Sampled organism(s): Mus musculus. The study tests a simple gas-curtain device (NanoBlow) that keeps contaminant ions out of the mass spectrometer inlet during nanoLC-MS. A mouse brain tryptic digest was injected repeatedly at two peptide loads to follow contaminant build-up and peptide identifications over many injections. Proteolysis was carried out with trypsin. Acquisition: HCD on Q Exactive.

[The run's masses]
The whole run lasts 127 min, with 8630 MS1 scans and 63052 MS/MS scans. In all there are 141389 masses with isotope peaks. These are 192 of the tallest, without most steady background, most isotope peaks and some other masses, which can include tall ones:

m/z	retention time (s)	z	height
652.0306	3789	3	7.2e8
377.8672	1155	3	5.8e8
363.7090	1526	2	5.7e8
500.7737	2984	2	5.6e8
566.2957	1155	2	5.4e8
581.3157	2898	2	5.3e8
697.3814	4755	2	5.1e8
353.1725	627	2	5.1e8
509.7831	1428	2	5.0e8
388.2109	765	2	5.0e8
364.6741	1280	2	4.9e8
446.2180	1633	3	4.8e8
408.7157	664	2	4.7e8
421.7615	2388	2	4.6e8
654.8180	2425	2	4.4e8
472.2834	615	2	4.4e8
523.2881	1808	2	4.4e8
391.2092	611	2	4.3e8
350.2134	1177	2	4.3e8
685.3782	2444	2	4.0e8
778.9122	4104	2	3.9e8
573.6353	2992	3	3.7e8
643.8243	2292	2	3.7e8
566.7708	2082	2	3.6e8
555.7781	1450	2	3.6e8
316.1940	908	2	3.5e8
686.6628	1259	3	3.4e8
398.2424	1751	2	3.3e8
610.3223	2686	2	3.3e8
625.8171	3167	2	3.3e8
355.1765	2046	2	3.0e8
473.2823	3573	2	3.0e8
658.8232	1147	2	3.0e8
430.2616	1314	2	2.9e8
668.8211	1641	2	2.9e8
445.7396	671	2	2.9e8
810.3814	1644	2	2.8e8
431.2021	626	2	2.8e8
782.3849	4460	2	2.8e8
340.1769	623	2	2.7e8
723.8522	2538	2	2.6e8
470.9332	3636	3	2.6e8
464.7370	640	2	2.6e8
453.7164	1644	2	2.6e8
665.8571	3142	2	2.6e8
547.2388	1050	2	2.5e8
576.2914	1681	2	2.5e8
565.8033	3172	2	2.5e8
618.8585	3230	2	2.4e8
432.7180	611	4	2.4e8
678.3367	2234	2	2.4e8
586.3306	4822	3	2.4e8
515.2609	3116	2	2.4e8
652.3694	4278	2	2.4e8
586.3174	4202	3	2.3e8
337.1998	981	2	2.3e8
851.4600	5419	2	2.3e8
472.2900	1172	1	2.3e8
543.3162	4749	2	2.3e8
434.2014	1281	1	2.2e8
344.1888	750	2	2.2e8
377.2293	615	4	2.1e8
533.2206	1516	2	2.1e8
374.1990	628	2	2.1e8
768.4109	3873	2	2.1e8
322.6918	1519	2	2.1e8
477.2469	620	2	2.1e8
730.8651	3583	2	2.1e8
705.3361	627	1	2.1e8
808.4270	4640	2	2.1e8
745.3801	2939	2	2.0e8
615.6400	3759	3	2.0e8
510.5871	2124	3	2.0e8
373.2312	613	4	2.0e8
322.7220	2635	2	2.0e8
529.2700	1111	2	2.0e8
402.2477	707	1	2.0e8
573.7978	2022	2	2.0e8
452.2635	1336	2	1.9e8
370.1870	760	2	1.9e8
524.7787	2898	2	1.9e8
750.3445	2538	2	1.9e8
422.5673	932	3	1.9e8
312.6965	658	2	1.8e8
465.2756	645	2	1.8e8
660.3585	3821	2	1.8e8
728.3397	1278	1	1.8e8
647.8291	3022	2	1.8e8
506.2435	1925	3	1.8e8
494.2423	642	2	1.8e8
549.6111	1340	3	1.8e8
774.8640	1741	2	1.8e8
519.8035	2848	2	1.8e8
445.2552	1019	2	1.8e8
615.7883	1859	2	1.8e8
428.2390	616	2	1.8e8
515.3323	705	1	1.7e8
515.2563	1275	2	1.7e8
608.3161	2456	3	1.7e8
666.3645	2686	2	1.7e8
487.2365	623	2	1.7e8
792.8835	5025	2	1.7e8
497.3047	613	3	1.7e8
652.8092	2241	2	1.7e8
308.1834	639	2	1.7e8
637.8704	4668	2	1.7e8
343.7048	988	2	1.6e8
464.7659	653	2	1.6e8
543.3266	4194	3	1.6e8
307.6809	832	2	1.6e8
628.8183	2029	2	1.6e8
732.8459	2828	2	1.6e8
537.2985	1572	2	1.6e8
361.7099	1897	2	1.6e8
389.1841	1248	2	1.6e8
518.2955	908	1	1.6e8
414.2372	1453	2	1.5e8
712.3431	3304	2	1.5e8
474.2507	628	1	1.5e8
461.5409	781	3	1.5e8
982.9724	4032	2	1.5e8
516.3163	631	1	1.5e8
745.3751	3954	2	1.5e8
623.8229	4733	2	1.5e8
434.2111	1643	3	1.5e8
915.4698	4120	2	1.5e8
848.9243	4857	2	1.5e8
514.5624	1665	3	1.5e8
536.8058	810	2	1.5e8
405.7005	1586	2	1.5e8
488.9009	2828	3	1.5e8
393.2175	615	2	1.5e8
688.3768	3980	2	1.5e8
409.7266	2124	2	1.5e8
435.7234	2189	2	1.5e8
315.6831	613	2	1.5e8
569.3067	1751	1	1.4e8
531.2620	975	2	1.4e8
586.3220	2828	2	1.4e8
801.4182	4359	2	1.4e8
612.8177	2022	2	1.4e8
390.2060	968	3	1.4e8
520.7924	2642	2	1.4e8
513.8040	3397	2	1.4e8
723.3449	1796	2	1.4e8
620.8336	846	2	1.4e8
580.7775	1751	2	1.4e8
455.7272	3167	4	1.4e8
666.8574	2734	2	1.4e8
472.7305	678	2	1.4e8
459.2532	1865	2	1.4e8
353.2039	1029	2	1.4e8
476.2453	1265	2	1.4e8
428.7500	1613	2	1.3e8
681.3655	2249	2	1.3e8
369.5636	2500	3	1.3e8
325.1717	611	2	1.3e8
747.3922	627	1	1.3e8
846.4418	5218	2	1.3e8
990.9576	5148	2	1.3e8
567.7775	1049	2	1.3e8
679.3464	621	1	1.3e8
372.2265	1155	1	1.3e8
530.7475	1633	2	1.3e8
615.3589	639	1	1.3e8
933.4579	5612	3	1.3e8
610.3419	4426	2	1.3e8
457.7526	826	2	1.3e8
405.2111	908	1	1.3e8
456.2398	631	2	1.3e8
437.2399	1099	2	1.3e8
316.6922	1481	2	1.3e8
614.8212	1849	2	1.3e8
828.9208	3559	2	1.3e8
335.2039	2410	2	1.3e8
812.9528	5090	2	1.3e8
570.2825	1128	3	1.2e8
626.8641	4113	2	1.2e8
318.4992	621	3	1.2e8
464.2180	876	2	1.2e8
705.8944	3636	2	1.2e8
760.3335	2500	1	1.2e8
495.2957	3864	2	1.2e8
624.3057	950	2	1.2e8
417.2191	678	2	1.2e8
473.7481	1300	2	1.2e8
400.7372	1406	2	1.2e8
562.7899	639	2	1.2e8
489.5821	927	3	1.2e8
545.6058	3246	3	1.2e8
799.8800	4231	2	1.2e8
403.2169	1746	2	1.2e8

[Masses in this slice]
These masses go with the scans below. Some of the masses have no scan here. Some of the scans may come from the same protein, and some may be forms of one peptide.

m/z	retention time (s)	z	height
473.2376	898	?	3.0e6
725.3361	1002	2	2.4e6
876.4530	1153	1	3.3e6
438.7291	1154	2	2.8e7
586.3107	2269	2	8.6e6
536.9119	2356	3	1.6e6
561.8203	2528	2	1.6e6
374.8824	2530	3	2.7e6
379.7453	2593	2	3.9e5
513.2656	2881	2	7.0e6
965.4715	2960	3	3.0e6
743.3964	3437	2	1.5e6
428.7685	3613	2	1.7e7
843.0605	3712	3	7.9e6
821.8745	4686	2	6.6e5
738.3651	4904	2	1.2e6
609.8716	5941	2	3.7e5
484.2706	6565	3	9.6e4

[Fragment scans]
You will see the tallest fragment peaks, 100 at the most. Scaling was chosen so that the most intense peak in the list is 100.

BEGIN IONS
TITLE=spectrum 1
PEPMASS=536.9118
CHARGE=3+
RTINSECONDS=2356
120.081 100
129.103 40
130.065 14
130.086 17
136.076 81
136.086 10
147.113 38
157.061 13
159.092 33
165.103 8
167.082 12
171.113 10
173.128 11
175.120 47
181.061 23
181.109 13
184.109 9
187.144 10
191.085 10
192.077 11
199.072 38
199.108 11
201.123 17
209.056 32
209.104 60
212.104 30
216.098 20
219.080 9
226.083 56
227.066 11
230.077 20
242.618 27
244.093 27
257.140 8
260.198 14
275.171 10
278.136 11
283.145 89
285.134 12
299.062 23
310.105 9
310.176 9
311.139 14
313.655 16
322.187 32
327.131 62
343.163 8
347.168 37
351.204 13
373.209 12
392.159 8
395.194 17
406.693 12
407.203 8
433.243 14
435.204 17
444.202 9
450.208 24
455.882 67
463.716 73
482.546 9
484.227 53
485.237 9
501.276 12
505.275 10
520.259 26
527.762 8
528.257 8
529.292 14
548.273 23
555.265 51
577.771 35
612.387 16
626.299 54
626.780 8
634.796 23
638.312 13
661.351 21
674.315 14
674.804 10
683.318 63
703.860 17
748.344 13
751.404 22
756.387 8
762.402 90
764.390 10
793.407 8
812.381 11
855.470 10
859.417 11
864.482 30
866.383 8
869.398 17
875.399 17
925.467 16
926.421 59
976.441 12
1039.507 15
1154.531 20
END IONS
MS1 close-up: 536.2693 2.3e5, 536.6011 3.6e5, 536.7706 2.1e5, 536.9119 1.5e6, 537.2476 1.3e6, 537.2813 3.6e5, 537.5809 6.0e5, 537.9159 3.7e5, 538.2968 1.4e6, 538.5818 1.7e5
Interpretation: ENPNDLGGWAAHGDR (prob. 99%)
Annotated peaks: immonium W = 159.092, y1 = 175.120, a2 = 216.098, b2-H2O = 226.083, b2-NH3 = 227.066, y4++ = 242.618, b2 = 244.093, y5++ = 278.136, y6++ = 313.655, int. PND = 327.131, int. NDL = 343.163, y3 = 347.168, y7++ = 406.693, y8++ = 435.204, y13+++ = 455.882, y9++ = 463.716, y4 = 484.227, y10++ = 520.259, y5 = 555.265, y11++ = 577.771, y6 = 626.299, y12++ = 634.796, y13-H2O++ = 674.315, y13-NH3++ = 674.804, y13++ = 683.318, y7 = 812.381, y8 = 869.398, y9 = 926.421, y10 = 1039.507, y11 = 1154.531
Probable co-eluting peptide: FYTIDTGQK [z=2] - y1 = 147.113, y2 = 275.171, b2 = 311.139, y4 = 433.243, y6 = 661.351, y7 = 762.402, y8 = 925.467

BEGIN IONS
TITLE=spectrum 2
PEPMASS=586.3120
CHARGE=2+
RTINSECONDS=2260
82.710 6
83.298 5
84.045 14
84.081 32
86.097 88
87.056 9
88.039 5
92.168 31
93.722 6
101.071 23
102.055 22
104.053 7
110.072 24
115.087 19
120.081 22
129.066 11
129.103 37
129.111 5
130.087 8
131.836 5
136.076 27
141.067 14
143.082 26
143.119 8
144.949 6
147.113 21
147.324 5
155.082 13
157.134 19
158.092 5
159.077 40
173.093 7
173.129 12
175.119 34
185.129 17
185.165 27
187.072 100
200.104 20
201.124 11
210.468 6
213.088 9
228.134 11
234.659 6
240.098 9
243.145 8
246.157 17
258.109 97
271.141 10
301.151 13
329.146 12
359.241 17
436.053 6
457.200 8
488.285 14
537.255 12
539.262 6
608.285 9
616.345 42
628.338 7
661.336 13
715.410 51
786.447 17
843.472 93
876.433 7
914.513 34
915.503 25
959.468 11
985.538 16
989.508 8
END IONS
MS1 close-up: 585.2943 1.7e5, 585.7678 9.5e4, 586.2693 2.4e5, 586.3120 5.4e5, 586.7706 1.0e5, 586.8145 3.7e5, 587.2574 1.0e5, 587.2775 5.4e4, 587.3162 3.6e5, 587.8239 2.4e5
Interpretation: GEAAGAVQELAR (prob. 99%)
Annotated peaks: immonium E-H2O = 84.045, immonium L/I = 86.097, immonium Q = 101.071, immonium E = 102.055, int. AA-CO = 115.087, int. AG = 129.066, int. AA = 143.082, int. LA-CO = 157.134, y1-NH3 = 158.092, a2 = 159.077, y1 = 175.119, int. LA = 185.129, b2 = 187.072, int. AAG = 200.104, int. VQ = 228.134, b3-H2O = 240.098, y2 = 246.157, b3 = 258.109, int. AAGA = 271.141, a4 = 301.151, b4 = 329.146, y3 = 359.241, b6 = 457.200, y4 = 488.285, y5 = 616.345, y6 = 715.410, y7 = 786.447, y8 = 843.472, y9 = 914.513, y10 = 985.538

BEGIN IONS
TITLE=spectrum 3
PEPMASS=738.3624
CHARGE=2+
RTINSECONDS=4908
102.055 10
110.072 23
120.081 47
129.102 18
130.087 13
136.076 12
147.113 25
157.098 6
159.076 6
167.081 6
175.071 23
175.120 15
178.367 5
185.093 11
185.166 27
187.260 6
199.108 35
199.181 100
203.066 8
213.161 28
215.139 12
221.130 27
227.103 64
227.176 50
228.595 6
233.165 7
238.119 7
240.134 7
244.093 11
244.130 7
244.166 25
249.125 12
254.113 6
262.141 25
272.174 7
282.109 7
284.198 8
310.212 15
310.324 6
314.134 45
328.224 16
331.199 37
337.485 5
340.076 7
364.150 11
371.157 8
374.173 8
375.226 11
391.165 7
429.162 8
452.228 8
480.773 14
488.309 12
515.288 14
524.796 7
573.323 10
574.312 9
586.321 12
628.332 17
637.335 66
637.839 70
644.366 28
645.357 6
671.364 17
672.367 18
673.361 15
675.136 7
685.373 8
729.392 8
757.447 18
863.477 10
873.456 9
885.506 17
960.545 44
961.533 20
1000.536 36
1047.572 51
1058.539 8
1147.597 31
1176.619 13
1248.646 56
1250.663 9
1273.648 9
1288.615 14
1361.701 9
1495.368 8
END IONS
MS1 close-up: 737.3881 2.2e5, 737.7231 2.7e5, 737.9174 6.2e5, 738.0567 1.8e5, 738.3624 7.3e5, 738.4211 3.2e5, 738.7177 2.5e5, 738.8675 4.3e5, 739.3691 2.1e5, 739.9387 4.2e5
Interpretation: DSPESPFEVIIDK (prob. 90%)
Annotated peaks: immonium E = 102.055, immonium F = 120.081, y1-H2O = 129.102, y1-NH3 = 130.087, y1 = 147.113, a2 = 175.071, b2 = 203.066, y2-H2O = 244.130, y2 = 262.141, b3-H2O = 282.109, int. SPE = 314.134, int. PFE = 374.173, y3 = 375.226, b4 = 429.162, y8++ = 480.773, y4 = 488.309, y9-H2O++ = 515.288, int. PFEVI = 586.321, y11-H2O++ = 628.332, y11++ = 637.335, y11++ 13C = 637.839, y7 = 863.477, y8 = 960.545, y9 = 1047.572, y10 = 1176.619, y11 = 1273.648
Probable co-eluting peptide: ILTFDQLALESPK [z=2] - b2 = 227.176, y2 = 244.166, b3 = 328.224, y3 = 331.199, y5 = 573.323, y6 = 644.366, y7 = 757.447, y8 = 885.506, y9 = 1000.536, y10 = 1147.597, y11 = 1248.646

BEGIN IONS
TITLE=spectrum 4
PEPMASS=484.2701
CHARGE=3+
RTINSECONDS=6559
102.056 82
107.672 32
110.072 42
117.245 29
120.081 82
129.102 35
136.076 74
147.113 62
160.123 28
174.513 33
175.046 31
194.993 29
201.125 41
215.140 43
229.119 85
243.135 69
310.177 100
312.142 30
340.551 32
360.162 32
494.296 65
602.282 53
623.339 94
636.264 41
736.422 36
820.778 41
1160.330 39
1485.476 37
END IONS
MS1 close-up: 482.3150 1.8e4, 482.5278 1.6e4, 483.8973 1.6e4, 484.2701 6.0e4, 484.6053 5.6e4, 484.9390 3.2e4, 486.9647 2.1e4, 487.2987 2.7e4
Interpretation: VEMLEIIEAIYK (prob. 99%)
Annotated peaks: immonium E = 102.056, y1-H2O = 129.102, immonium Y = 136.076, y1 = 147.113, a2 = 201.125, int. LE-CO = 215.140, b2 = 229.119, int. LE = 243.135, y2 = 310.177, b3 = 360.162, y4 = 494.296, b5 = 602.282, y5 = 623.339, y6 = 736.422

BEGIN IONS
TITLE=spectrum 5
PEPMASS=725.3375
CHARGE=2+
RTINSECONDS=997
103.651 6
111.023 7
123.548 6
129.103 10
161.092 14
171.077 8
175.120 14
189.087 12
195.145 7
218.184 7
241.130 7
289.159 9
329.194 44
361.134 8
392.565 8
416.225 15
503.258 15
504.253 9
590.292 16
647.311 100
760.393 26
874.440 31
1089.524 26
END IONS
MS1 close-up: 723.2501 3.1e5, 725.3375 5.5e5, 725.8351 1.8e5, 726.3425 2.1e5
Interpretation: STGDSQNLGSSSPGR (prob. 99%)
Annotated peaks: a2 = 161.092, b2-H2O = 171.077, y1 = 175.120, b2 = 189.087, y3 = 329.194, b4 = 361.134, y4 = 416.225, y5 = 503.258, y6 = 590.292, y7 = 647.311, y8 = 760.393, y9 = 874.440, y11 = 1089.524

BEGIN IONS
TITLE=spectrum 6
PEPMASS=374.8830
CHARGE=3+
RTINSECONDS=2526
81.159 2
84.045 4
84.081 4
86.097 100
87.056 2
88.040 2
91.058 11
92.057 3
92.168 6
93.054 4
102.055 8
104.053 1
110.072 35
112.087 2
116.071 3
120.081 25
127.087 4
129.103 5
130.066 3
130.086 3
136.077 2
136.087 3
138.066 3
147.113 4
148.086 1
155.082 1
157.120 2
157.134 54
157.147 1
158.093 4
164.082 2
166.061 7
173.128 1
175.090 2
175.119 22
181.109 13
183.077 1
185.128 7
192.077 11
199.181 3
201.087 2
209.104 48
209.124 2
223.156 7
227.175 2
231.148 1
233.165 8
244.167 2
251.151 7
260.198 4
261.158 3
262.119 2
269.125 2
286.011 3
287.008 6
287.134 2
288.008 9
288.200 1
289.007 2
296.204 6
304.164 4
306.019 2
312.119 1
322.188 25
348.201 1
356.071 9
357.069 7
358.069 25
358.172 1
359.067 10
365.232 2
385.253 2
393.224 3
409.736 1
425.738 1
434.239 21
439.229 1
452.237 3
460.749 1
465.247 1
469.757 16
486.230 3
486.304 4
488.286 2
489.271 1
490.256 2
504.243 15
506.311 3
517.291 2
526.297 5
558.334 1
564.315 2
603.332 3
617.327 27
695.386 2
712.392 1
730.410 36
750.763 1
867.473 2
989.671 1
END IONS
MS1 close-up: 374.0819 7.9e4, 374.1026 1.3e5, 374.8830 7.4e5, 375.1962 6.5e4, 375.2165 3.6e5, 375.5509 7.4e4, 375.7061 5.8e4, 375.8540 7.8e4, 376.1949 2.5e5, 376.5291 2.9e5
Interpretation: ALAHLLEAER (prob. 99%)
Annotated peaks: immonium E-H2O = 84.045, immonium L/I = 86.097, immonium E = 102.055, immonium H = 110.072, immonium R-NH3 = 112.087, a2 = 157.134, y1-NH3 = 158.093, y1 = 175.119, int. AH-CO = 181.109, int. EA-H2O = 183.077, b2 = 185.128, int. LL-CO = 199.181, int. EA = 201.087, int. AH = 209.104, int. HL-CO = 223.156, int. LL = 227.175, int. HL = 251.151, y2-NH3 = 287.134, y2 = 304.164, int. LAH = 322.188, y3-NH3 = 358.172, a4 = 365.232, b4 = 393.224, y7++ = 434.239, y8-H2O++ = 460.749, y8++ = 469.757, y4-H2O = 486.230, y4 = 504.243, b5 = 506.311, y9-H2O++ = 517.291, y9++ = 526.297, y5 = 617.327, y6-H2O = 712.392, y6 = 730.410, y7 = 867.473

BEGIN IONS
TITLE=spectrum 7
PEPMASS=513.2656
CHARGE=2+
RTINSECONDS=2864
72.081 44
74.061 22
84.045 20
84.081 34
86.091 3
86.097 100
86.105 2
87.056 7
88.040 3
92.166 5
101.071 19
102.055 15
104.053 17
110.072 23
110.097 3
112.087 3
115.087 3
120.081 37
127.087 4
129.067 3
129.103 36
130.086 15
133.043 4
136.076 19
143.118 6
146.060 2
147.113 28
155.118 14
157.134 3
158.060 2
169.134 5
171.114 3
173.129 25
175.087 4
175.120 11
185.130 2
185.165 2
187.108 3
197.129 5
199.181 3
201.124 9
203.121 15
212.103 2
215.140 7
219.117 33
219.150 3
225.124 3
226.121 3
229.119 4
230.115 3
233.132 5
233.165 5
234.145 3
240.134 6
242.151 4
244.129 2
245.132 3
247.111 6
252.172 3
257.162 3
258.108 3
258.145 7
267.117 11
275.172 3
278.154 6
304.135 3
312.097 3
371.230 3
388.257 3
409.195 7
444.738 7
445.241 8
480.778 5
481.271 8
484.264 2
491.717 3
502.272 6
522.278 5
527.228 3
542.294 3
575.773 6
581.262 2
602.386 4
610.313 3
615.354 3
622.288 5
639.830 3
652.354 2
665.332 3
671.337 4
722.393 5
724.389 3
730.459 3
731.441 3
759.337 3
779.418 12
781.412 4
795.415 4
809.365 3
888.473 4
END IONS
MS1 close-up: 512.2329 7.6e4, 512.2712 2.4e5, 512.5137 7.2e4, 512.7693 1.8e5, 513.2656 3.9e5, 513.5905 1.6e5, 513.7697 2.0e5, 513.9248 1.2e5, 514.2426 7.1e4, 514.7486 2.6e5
Interpretation: M[+15.9949]VGTVIMMK (prob. 99%)
Annotated peaks: immonium V = 72.081, immonium T = 74.061, immonium K-NH3 = 84.081, immonium L/I = 86.097, immonium M = 104.053, y1-H2O = 129.103, y1-NH3 = 130.086, y1 = 147.113, a2 = 219.117, b3-CH4SO = 240.134, b2 = 247.111, int. VGT = 258.145, y2 = 278.154, b3 = 304.135, int. GTVI = 371.230, y3 = 409.195, y4 = 522.278, y6 = 722.393, y7 = 779.418

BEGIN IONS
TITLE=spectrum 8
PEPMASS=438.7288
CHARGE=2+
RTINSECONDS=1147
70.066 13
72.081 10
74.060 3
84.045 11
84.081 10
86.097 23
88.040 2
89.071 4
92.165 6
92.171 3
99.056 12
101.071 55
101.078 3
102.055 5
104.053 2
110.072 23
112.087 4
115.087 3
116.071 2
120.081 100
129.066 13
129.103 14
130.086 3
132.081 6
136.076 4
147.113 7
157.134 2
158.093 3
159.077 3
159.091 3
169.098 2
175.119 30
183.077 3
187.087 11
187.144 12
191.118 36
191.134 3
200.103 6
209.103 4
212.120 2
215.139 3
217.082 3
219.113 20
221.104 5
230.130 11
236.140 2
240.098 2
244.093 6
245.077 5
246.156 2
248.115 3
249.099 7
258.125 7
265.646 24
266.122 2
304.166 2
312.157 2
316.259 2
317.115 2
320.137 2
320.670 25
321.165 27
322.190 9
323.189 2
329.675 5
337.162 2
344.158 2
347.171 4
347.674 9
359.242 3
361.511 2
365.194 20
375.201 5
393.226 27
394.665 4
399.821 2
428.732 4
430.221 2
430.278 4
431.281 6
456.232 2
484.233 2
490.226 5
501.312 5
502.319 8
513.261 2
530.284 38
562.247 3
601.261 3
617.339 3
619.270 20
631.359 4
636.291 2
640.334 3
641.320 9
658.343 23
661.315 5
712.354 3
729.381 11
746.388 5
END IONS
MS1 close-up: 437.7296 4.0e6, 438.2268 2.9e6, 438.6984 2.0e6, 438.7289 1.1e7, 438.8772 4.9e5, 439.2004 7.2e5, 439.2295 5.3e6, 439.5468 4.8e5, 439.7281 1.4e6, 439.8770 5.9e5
Interpretation: FAQHAFR (prob. 99%)
Annotated peaks: immonium Q-NH3 = 84.045, immonium Q = 101.071, immonium H = 110.072, immonium R-NH3 = 112.087, immonium F = 120.081, y1-NH3 = 158.093, y1 = 175.119, a2 = 191.118, int. AQ = 200.103, int. HA = 209.103, b2 = 219.113, y4++ = 265.646, y5-NH3++ = 321.165, y2 = 322.190, y5++ = 329.675, int. AQH = 337.162, b3 = 347.171, y6++ = 365.194, y3 = 393.226, b4 = 484.233, y4-NH3 = 513.261, y4 = 530.284, y5-NH3 = 641.320, y5 = 658.343, y6-NH3 = 712.354, y6 = 729.381

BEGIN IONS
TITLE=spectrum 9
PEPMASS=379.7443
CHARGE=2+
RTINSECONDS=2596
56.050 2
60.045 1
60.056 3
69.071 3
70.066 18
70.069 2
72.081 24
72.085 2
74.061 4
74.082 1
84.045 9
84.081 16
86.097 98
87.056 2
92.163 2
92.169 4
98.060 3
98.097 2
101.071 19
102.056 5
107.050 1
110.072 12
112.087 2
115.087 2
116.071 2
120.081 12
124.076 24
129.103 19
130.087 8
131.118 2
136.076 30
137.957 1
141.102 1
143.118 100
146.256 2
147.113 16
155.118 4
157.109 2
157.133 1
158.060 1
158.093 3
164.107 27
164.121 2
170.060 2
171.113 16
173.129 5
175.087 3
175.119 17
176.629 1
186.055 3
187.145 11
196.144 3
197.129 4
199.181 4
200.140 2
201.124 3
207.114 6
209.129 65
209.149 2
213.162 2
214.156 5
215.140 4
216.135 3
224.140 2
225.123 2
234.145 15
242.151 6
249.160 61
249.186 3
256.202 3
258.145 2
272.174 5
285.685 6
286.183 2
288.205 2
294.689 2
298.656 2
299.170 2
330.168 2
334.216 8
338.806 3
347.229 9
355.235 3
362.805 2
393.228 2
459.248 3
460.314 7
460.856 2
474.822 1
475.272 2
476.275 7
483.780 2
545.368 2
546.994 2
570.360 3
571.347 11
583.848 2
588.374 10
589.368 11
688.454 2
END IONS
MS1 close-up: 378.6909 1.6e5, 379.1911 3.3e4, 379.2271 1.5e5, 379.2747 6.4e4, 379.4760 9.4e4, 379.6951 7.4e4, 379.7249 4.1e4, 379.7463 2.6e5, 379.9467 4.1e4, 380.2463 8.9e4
Interpretation: GLQLLSK (prob. 98%)
Annotated peaks: immonium S = 60.045, immonium Q-NH3 = 84.045, immonium K-NH3 = 84.081, immonium L/I = 86.097, immonium Q = 101.071, y1-H2O = 129.103, y1-NH3 = 130.087, a2 = 143.118, y1 = 147.113, b2 = 171.113, y2-H2O = 216.135, y2 = 234.145, y5-H2O++ = 285.685, y5++ = 294.689, b3 = 299.170, y3 = 347.229, int. LQL = 355.235, y4 = 460.314, y5-H2O = 570.360, y5-NH3 = 571.347, y5 = 588.374

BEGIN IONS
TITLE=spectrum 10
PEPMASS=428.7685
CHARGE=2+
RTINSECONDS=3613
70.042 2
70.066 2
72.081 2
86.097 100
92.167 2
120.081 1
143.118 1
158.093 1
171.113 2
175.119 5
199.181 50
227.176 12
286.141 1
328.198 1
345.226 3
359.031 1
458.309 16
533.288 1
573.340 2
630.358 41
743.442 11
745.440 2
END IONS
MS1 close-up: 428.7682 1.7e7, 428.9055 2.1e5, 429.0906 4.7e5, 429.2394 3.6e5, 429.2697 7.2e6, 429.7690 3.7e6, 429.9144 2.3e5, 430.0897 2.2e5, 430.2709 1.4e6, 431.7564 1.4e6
Interpretation: LLGDLGLR (prob. 98%)
Annotated peaks: immonium L/I = 86.097, int. LG-CO = 143.118, y1-NH3 = 158.093, int. LG = 171.113, y1 = 175.119, a2 = 199.181, b2 = 227.176, int. LGD = 286.141, y3-NH3 = 328.198, y3 = 345.226, y4 = 458.309, y5 = 573.340, y6 = 630.358, y7 = 743.442

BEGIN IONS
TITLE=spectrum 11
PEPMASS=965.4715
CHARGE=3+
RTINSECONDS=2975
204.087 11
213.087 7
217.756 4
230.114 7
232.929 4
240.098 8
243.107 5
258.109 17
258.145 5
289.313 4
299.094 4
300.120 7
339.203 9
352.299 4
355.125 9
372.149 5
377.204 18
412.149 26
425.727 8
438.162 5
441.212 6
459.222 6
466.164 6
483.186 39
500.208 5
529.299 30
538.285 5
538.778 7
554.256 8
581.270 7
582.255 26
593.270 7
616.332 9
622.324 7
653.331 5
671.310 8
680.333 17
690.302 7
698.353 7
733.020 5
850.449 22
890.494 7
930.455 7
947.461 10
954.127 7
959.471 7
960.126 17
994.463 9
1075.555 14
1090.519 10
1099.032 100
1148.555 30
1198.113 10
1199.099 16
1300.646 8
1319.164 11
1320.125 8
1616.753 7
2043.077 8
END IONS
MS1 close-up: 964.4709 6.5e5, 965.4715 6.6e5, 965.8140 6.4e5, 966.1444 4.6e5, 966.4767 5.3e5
Interpretation: QENGAVVPLQAGDGEEGPAPQPHSPPSTK (prob. 90%)
Annotated peaks: a2 = 230.114, b2-H2O = 240.098, int. NGA = 243.107, b2 = 258.109, int. PLQ = 339.203, b3-NH3 = 355.125, b3 = 372.149, y7++ = 377.204, b4-NH3 = 412.149, y8++ = 425.727, b5-NH3 = 483.186, b5 = 500.208, y5 = 529.299, y10++ = 538.285, b6-H2O = 581.270, b6-NH3 = 582.255, y6 = 616.332, y12++ = 622.324, b7-H2O = 680.333, b7 = 698.353, y8 = 850.449, parent-H2O+++ = 959.471, y10 = 1075.555, y22-NH3++ = 1090.519, y22++ = 1099.032, y23++ = 1148.555, y24++ = 1198.113, y13 = 1300.646, y27++ = 1319.164

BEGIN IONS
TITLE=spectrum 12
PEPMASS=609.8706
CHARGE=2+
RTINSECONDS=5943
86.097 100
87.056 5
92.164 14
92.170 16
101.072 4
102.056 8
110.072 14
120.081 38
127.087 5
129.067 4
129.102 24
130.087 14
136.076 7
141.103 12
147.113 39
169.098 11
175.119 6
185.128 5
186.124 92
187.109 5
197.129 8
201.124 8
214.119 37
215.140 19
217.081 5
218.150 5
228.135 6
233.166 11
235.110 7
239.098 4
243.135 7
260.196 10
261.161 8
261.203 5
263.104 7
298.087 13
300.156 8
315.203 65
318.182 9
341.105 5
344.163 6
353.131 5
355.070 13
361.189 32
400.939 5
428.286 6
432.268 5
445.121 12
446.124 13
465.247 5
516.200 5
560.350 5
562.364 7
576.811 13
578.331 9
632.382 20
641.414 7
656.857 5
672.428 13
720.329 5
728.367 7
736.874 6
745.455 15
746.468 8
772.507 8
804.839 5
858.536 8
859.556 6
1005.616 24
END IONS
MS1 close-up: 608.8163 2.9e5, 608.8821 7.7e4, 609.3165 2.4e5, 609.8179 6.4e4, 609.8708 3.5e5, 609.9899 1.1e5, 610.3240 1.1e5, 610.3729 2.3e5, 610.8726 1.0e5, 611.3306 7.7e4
Interpretation: NVFLLGFIPAK (prob. 99%)
Annotated peaks: immonium L/I = 86.097, a1 = 87.056, immonium F = 120.081, y1-H2O = 129.102, y1-NH3 = 130.087, int. PA-CO = 141.103, y1 = 147.113, int. PA = 169.098, a2 = 186.124, y2-NH3 = 201.124, b2 = 214.119, y2 = 218.150, int. FL-CO = 233.166, int. FL = 261.161, y3 = 315.203, int. LGF = 318.182, b3-NH3 = 344.163, b3 = 361.189, y4 = 428.286, y6 = 632.382, y7 = 745.455, y8 = 858.536, y9 = 1005.616

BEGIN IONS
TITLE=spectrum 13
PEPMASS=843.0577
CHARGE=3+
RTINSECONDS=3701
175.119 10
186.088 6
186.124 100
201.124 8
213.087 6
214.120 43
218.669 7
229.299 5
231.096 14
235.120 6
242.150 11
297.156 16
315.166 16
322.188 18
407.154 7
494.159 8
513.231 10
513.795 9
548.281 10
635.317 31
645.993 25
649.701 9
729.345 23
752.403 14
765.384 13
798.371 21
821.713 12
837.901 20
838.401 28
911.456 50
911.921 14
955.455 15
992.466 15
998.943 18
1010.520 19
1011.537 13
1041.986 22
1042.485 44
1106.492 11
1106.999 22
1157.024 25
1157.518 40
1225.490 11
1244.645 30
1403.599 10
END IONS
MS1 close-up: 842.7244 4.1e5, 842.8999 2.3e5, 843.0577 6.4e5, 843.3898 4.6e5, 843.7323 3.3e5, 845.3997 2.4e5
Interpretation: NVTESSSFSGGDN[+0.9840]PHVLYSPEFR (prob. 80%)
Annotated peaks: y1 = 175.119, a2 = 186.124, int. VT = 201.124, int. N[+0.9840]P = 213.087, b2 = 214.120, int. TE = 231.096, int. PH = 235.120, b3-H2O = 297.156, b3 = 315.166, y2 = 322.188, b5-H2O = 513.231, y4 = 548.281, y5 = 635.317, y12-NH3++ = 729.345, y6 = 798.371, y15++ = 838.401, y7 = 911.456, y16++ = 911.921, y17++ = 955.455, y18++ = 998.943, y8 = 1010.520, y19++ = 1042.485, y20++ = 1106.999, y21++ = 1157.518, y10 = 1244.645

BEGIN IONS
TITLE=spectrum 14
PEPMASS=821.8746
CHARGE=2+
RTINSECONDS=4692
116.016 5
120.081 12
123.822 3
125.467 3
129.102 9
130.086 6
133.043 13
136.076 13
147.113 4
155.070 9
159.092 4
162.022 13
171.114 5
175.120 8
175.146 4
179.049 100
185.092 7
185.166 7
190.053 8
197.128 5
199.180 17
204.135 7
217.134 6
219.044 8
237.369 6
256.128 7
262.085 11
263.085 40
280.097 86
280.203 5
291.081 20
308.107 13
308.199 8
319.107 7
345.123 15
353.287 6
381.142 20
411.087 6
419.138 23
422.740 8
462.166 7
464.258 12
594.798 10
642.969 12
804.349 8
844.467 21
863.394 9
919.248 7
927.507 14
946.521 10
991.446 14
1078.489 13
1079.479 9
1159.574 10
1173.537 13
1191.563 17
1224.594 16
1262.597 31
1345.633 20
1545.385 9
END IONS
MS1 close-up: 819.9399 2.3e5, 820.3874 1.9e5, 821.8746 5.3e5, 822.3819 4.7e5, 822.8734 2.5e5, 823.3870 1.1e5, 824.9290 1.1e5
Interpretation: C[+39.9949]FQPPIHQSLATTC[+57.0215] (prob. 75%)
Annotated peaks: a1 = 116.016, immonium F = 120.081, immonium C(cam) = 133.043, y1 = 179.049, y2-H2O = 262.085, a2 = 263.085, y2 = 280.097, b2 = 291.081, int. PPI = 308.199, y3 = 381.142, b3 = 419.138, b7 = 863.394, b8 = 991.446, b9 = 1078.489, b10-H2O = 1173.537, b10 = 1191.563, y11 = 1224.594, b11 = 1262.597, b12-H2O = 1345.633

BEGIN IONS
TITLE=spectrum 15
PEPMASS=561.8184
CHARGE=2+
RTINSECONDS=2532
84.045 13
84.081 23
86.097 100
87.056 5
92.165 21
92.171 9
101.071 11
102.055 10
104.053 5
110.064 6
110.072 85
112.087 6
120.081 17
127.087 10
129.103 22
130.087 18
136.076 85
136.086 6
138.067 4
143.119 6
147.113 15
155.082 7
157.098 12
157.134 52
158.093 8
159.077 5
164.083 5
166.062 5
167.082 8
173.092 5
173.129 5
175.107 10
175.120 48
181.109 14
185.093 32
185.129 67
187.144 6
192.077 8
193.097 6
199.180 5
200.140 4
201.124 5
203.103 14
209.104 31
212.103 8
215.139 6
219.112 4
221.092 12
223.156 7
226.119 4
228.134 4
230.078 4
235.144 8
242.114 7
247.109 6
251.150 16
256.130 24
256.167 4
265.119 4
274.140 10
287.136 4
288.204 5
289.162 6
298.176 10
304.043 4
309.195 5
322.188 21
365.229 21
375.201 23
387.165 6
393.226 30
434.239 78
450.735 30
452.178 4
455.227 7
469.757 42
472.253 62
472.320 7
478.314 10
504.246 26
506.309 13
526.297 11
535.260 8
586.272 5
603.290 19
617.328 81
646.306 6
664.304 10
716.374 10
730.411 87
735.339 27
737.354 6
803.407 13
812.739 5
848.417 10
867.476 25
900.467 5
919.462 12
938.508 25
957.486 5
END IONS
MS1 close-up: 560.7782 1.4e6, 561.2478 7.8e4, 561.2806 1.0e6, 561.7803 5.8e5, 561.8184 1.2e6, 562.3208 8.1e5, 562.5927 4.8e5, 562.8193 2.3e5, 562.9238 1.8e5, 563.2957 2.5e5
The same neutral mass as scan 6, at another charge and at about the same time. The peaks in common include scan 6's y1, y4, y5, y6, y7, y7++, y8++ and y9++.
Interpretation: ALAHLLEAER (prob. 99%)
Annotated peaks: immonium E-H2O = 84.045, immonium L/I = 86.097, immonium E = 102.055, immonium H = 110.072, immonium R-NH3 = 112.087, a2 = 157.134, y1-NH3 = 158.093, y1 = 175.120, int. AH-CO = 181.109, b2 = 185.129, int. AH = 209.104, int. HL-CO = 223.156, int. HL = 251.150, b3 = 256.167, y2-NH3 = 287.136, int. LAH = 322.188, a4 = 365.229, y3 = 375.201, b4 = 393.226, y7++ = 434.239, y8++ = 469.757, a5 = 478.314, y4 = 504.246, b5 = 506.309, y9++ = 526.297, y5 = 617.328, y6 = 730.411, y7 = 867.476, y8 = 938.508
Probable co-eluting peptide: YGPSLMPGGNK [z=2] - y1 = 147.113, b2 = 221.092, y5 = 472.253, y6 = 603.290, y7 = 716.374, y8 = 803.407, y9 = 900.467, y10 = 957.486

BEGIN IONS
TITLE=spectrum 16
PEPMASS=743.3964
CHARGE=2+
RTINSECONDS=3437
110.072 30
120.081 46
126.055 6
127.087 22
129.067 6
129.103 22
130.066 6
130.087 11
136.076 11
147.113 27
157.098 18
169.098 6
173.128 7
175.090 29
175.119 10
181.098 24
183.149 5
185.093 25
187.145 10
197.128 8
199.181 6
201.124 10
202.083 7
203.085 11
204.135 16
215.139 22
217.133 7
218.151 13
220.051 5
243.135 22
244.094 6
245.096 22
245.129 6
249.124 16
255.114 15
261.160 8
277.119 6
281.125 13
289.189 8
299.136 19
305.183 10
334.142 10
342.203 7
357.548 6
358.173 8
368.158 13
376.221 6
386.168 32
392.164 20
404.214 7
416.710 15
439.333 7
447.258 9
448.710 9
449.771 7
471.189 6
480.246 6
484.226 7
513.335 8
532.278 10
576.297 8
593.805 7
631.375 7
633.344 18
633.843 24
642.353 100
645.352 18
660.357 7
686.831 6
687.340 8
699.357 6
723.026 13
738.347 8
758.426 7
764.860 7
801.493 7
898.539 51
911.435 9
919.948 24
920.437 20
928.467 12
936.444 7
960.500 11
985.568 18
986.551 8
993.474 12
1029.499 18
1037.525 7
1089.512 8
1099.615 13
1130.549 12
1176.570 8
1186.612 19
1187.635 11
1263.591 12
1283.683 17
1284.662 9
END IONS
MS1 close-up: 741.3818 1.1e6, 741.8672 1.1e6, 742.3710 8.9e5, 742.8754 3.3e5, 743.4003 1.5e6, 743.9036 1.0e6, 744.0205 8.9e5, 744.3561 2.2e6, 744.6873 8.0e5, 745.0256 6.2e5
Interpretation: AMPSNSPVAALAATGK (prob. 99%)
Annotated peaks: y1-H2O = 129.103, y1-NH3 = 130.087, y1 = 147.113, a2 = 175.090, b2 = 203.085, y2 = 204.135, int. PSN-H2O = 281.125, int. PSN = 299.136, y3 = 305.183, y4 = 376.221, int. PSNS = 386.168, y5 = 447.258, y10++ = 449.771, y7 = 631.375, y14-H2O++ = 633.344, y14-NH3++ = 633.843, y14++ = 642.353, y15-NH3++ = 699.357, y9 = 801.493, y10 = 898.539, y11 = 985.568, y12 = 1099.615, y14 = 1283.683
Probable co-eluting peptide: M[+15.9949]PFPVNHGASSEDSLLQDAAK [z=3] - y2 = 218.151, b2 = 245.096, y3 = 289.189, b3 = 392.164, y4 = 404.214, y5 = 532.278, y9 = 960.500

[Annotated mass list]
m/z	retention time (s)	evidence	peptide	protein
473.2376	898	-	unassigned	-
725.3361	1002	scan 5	STGDSQNLGSSSPGR	Gas7
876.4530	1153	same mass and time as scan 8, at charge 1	FAQHAFR	Vsnl1 (or a close relative)
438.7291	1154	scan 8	FAQHAFR	Vsnl1 (or a close relative)
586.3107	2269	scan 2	GEAAGAVQELAR	Pcsk1n
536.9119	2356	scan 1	ENPNDLGGWAAHGDR	Rtn3
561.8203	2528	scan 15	ALAHLLEAER	Pcsk1n
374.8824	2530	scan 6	ALAHLLEAER	Pcsk1n
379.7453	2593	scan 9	GLQLLSK	Cyfip2
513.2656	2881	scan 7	M[+15.9949]VGTVIMMK	Vsnl1
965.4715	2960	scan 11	QENGAVVPLQAGDGEEGPAPQPHSPPSTK	Prrt2
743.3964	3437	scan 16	AMPSNSPVAALAATGK	Vapb
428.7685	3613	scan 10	LLGDLGLR	Mag (or a close relative)
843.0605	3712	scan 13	NVTESSSFSGGDN[+0.9840]PHVLYSPEFR (uncertain)	Mag, if the peptide is right
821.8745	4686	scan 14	C[+39.9949]FQPPIHQSLATTC[+57.0215] (uncertain)	Cyfip2, if the peptide is right
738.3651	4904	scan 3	DSPESPFEVIIDK	Rtn3
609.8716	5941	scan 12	NVFLLGFIPAK	Upf1
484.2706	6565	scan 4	VEMLEIIEAIYK	Vsnl1

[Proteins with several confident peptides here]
- Scans 1 and 3: 2 peptides of Reticulon-3 (Rtn3, Q9ES97). These scans cover residues 229-241 and 254-268 of its 964 residues.
- Scans 2, 6 and 15: 2 peptides of ProSAAS (Pcsk1n, Q9QXV0). These scans cover residues 66-87 of its 258 residues.
- Scans 4, 7 and 8: 3 peptides of Visinin-like protein 1 (Vsnl1, P62761). These scans cover residues 64-70 and 119-139 of its 191 residues. 1 of the peptides could also come from a close relative.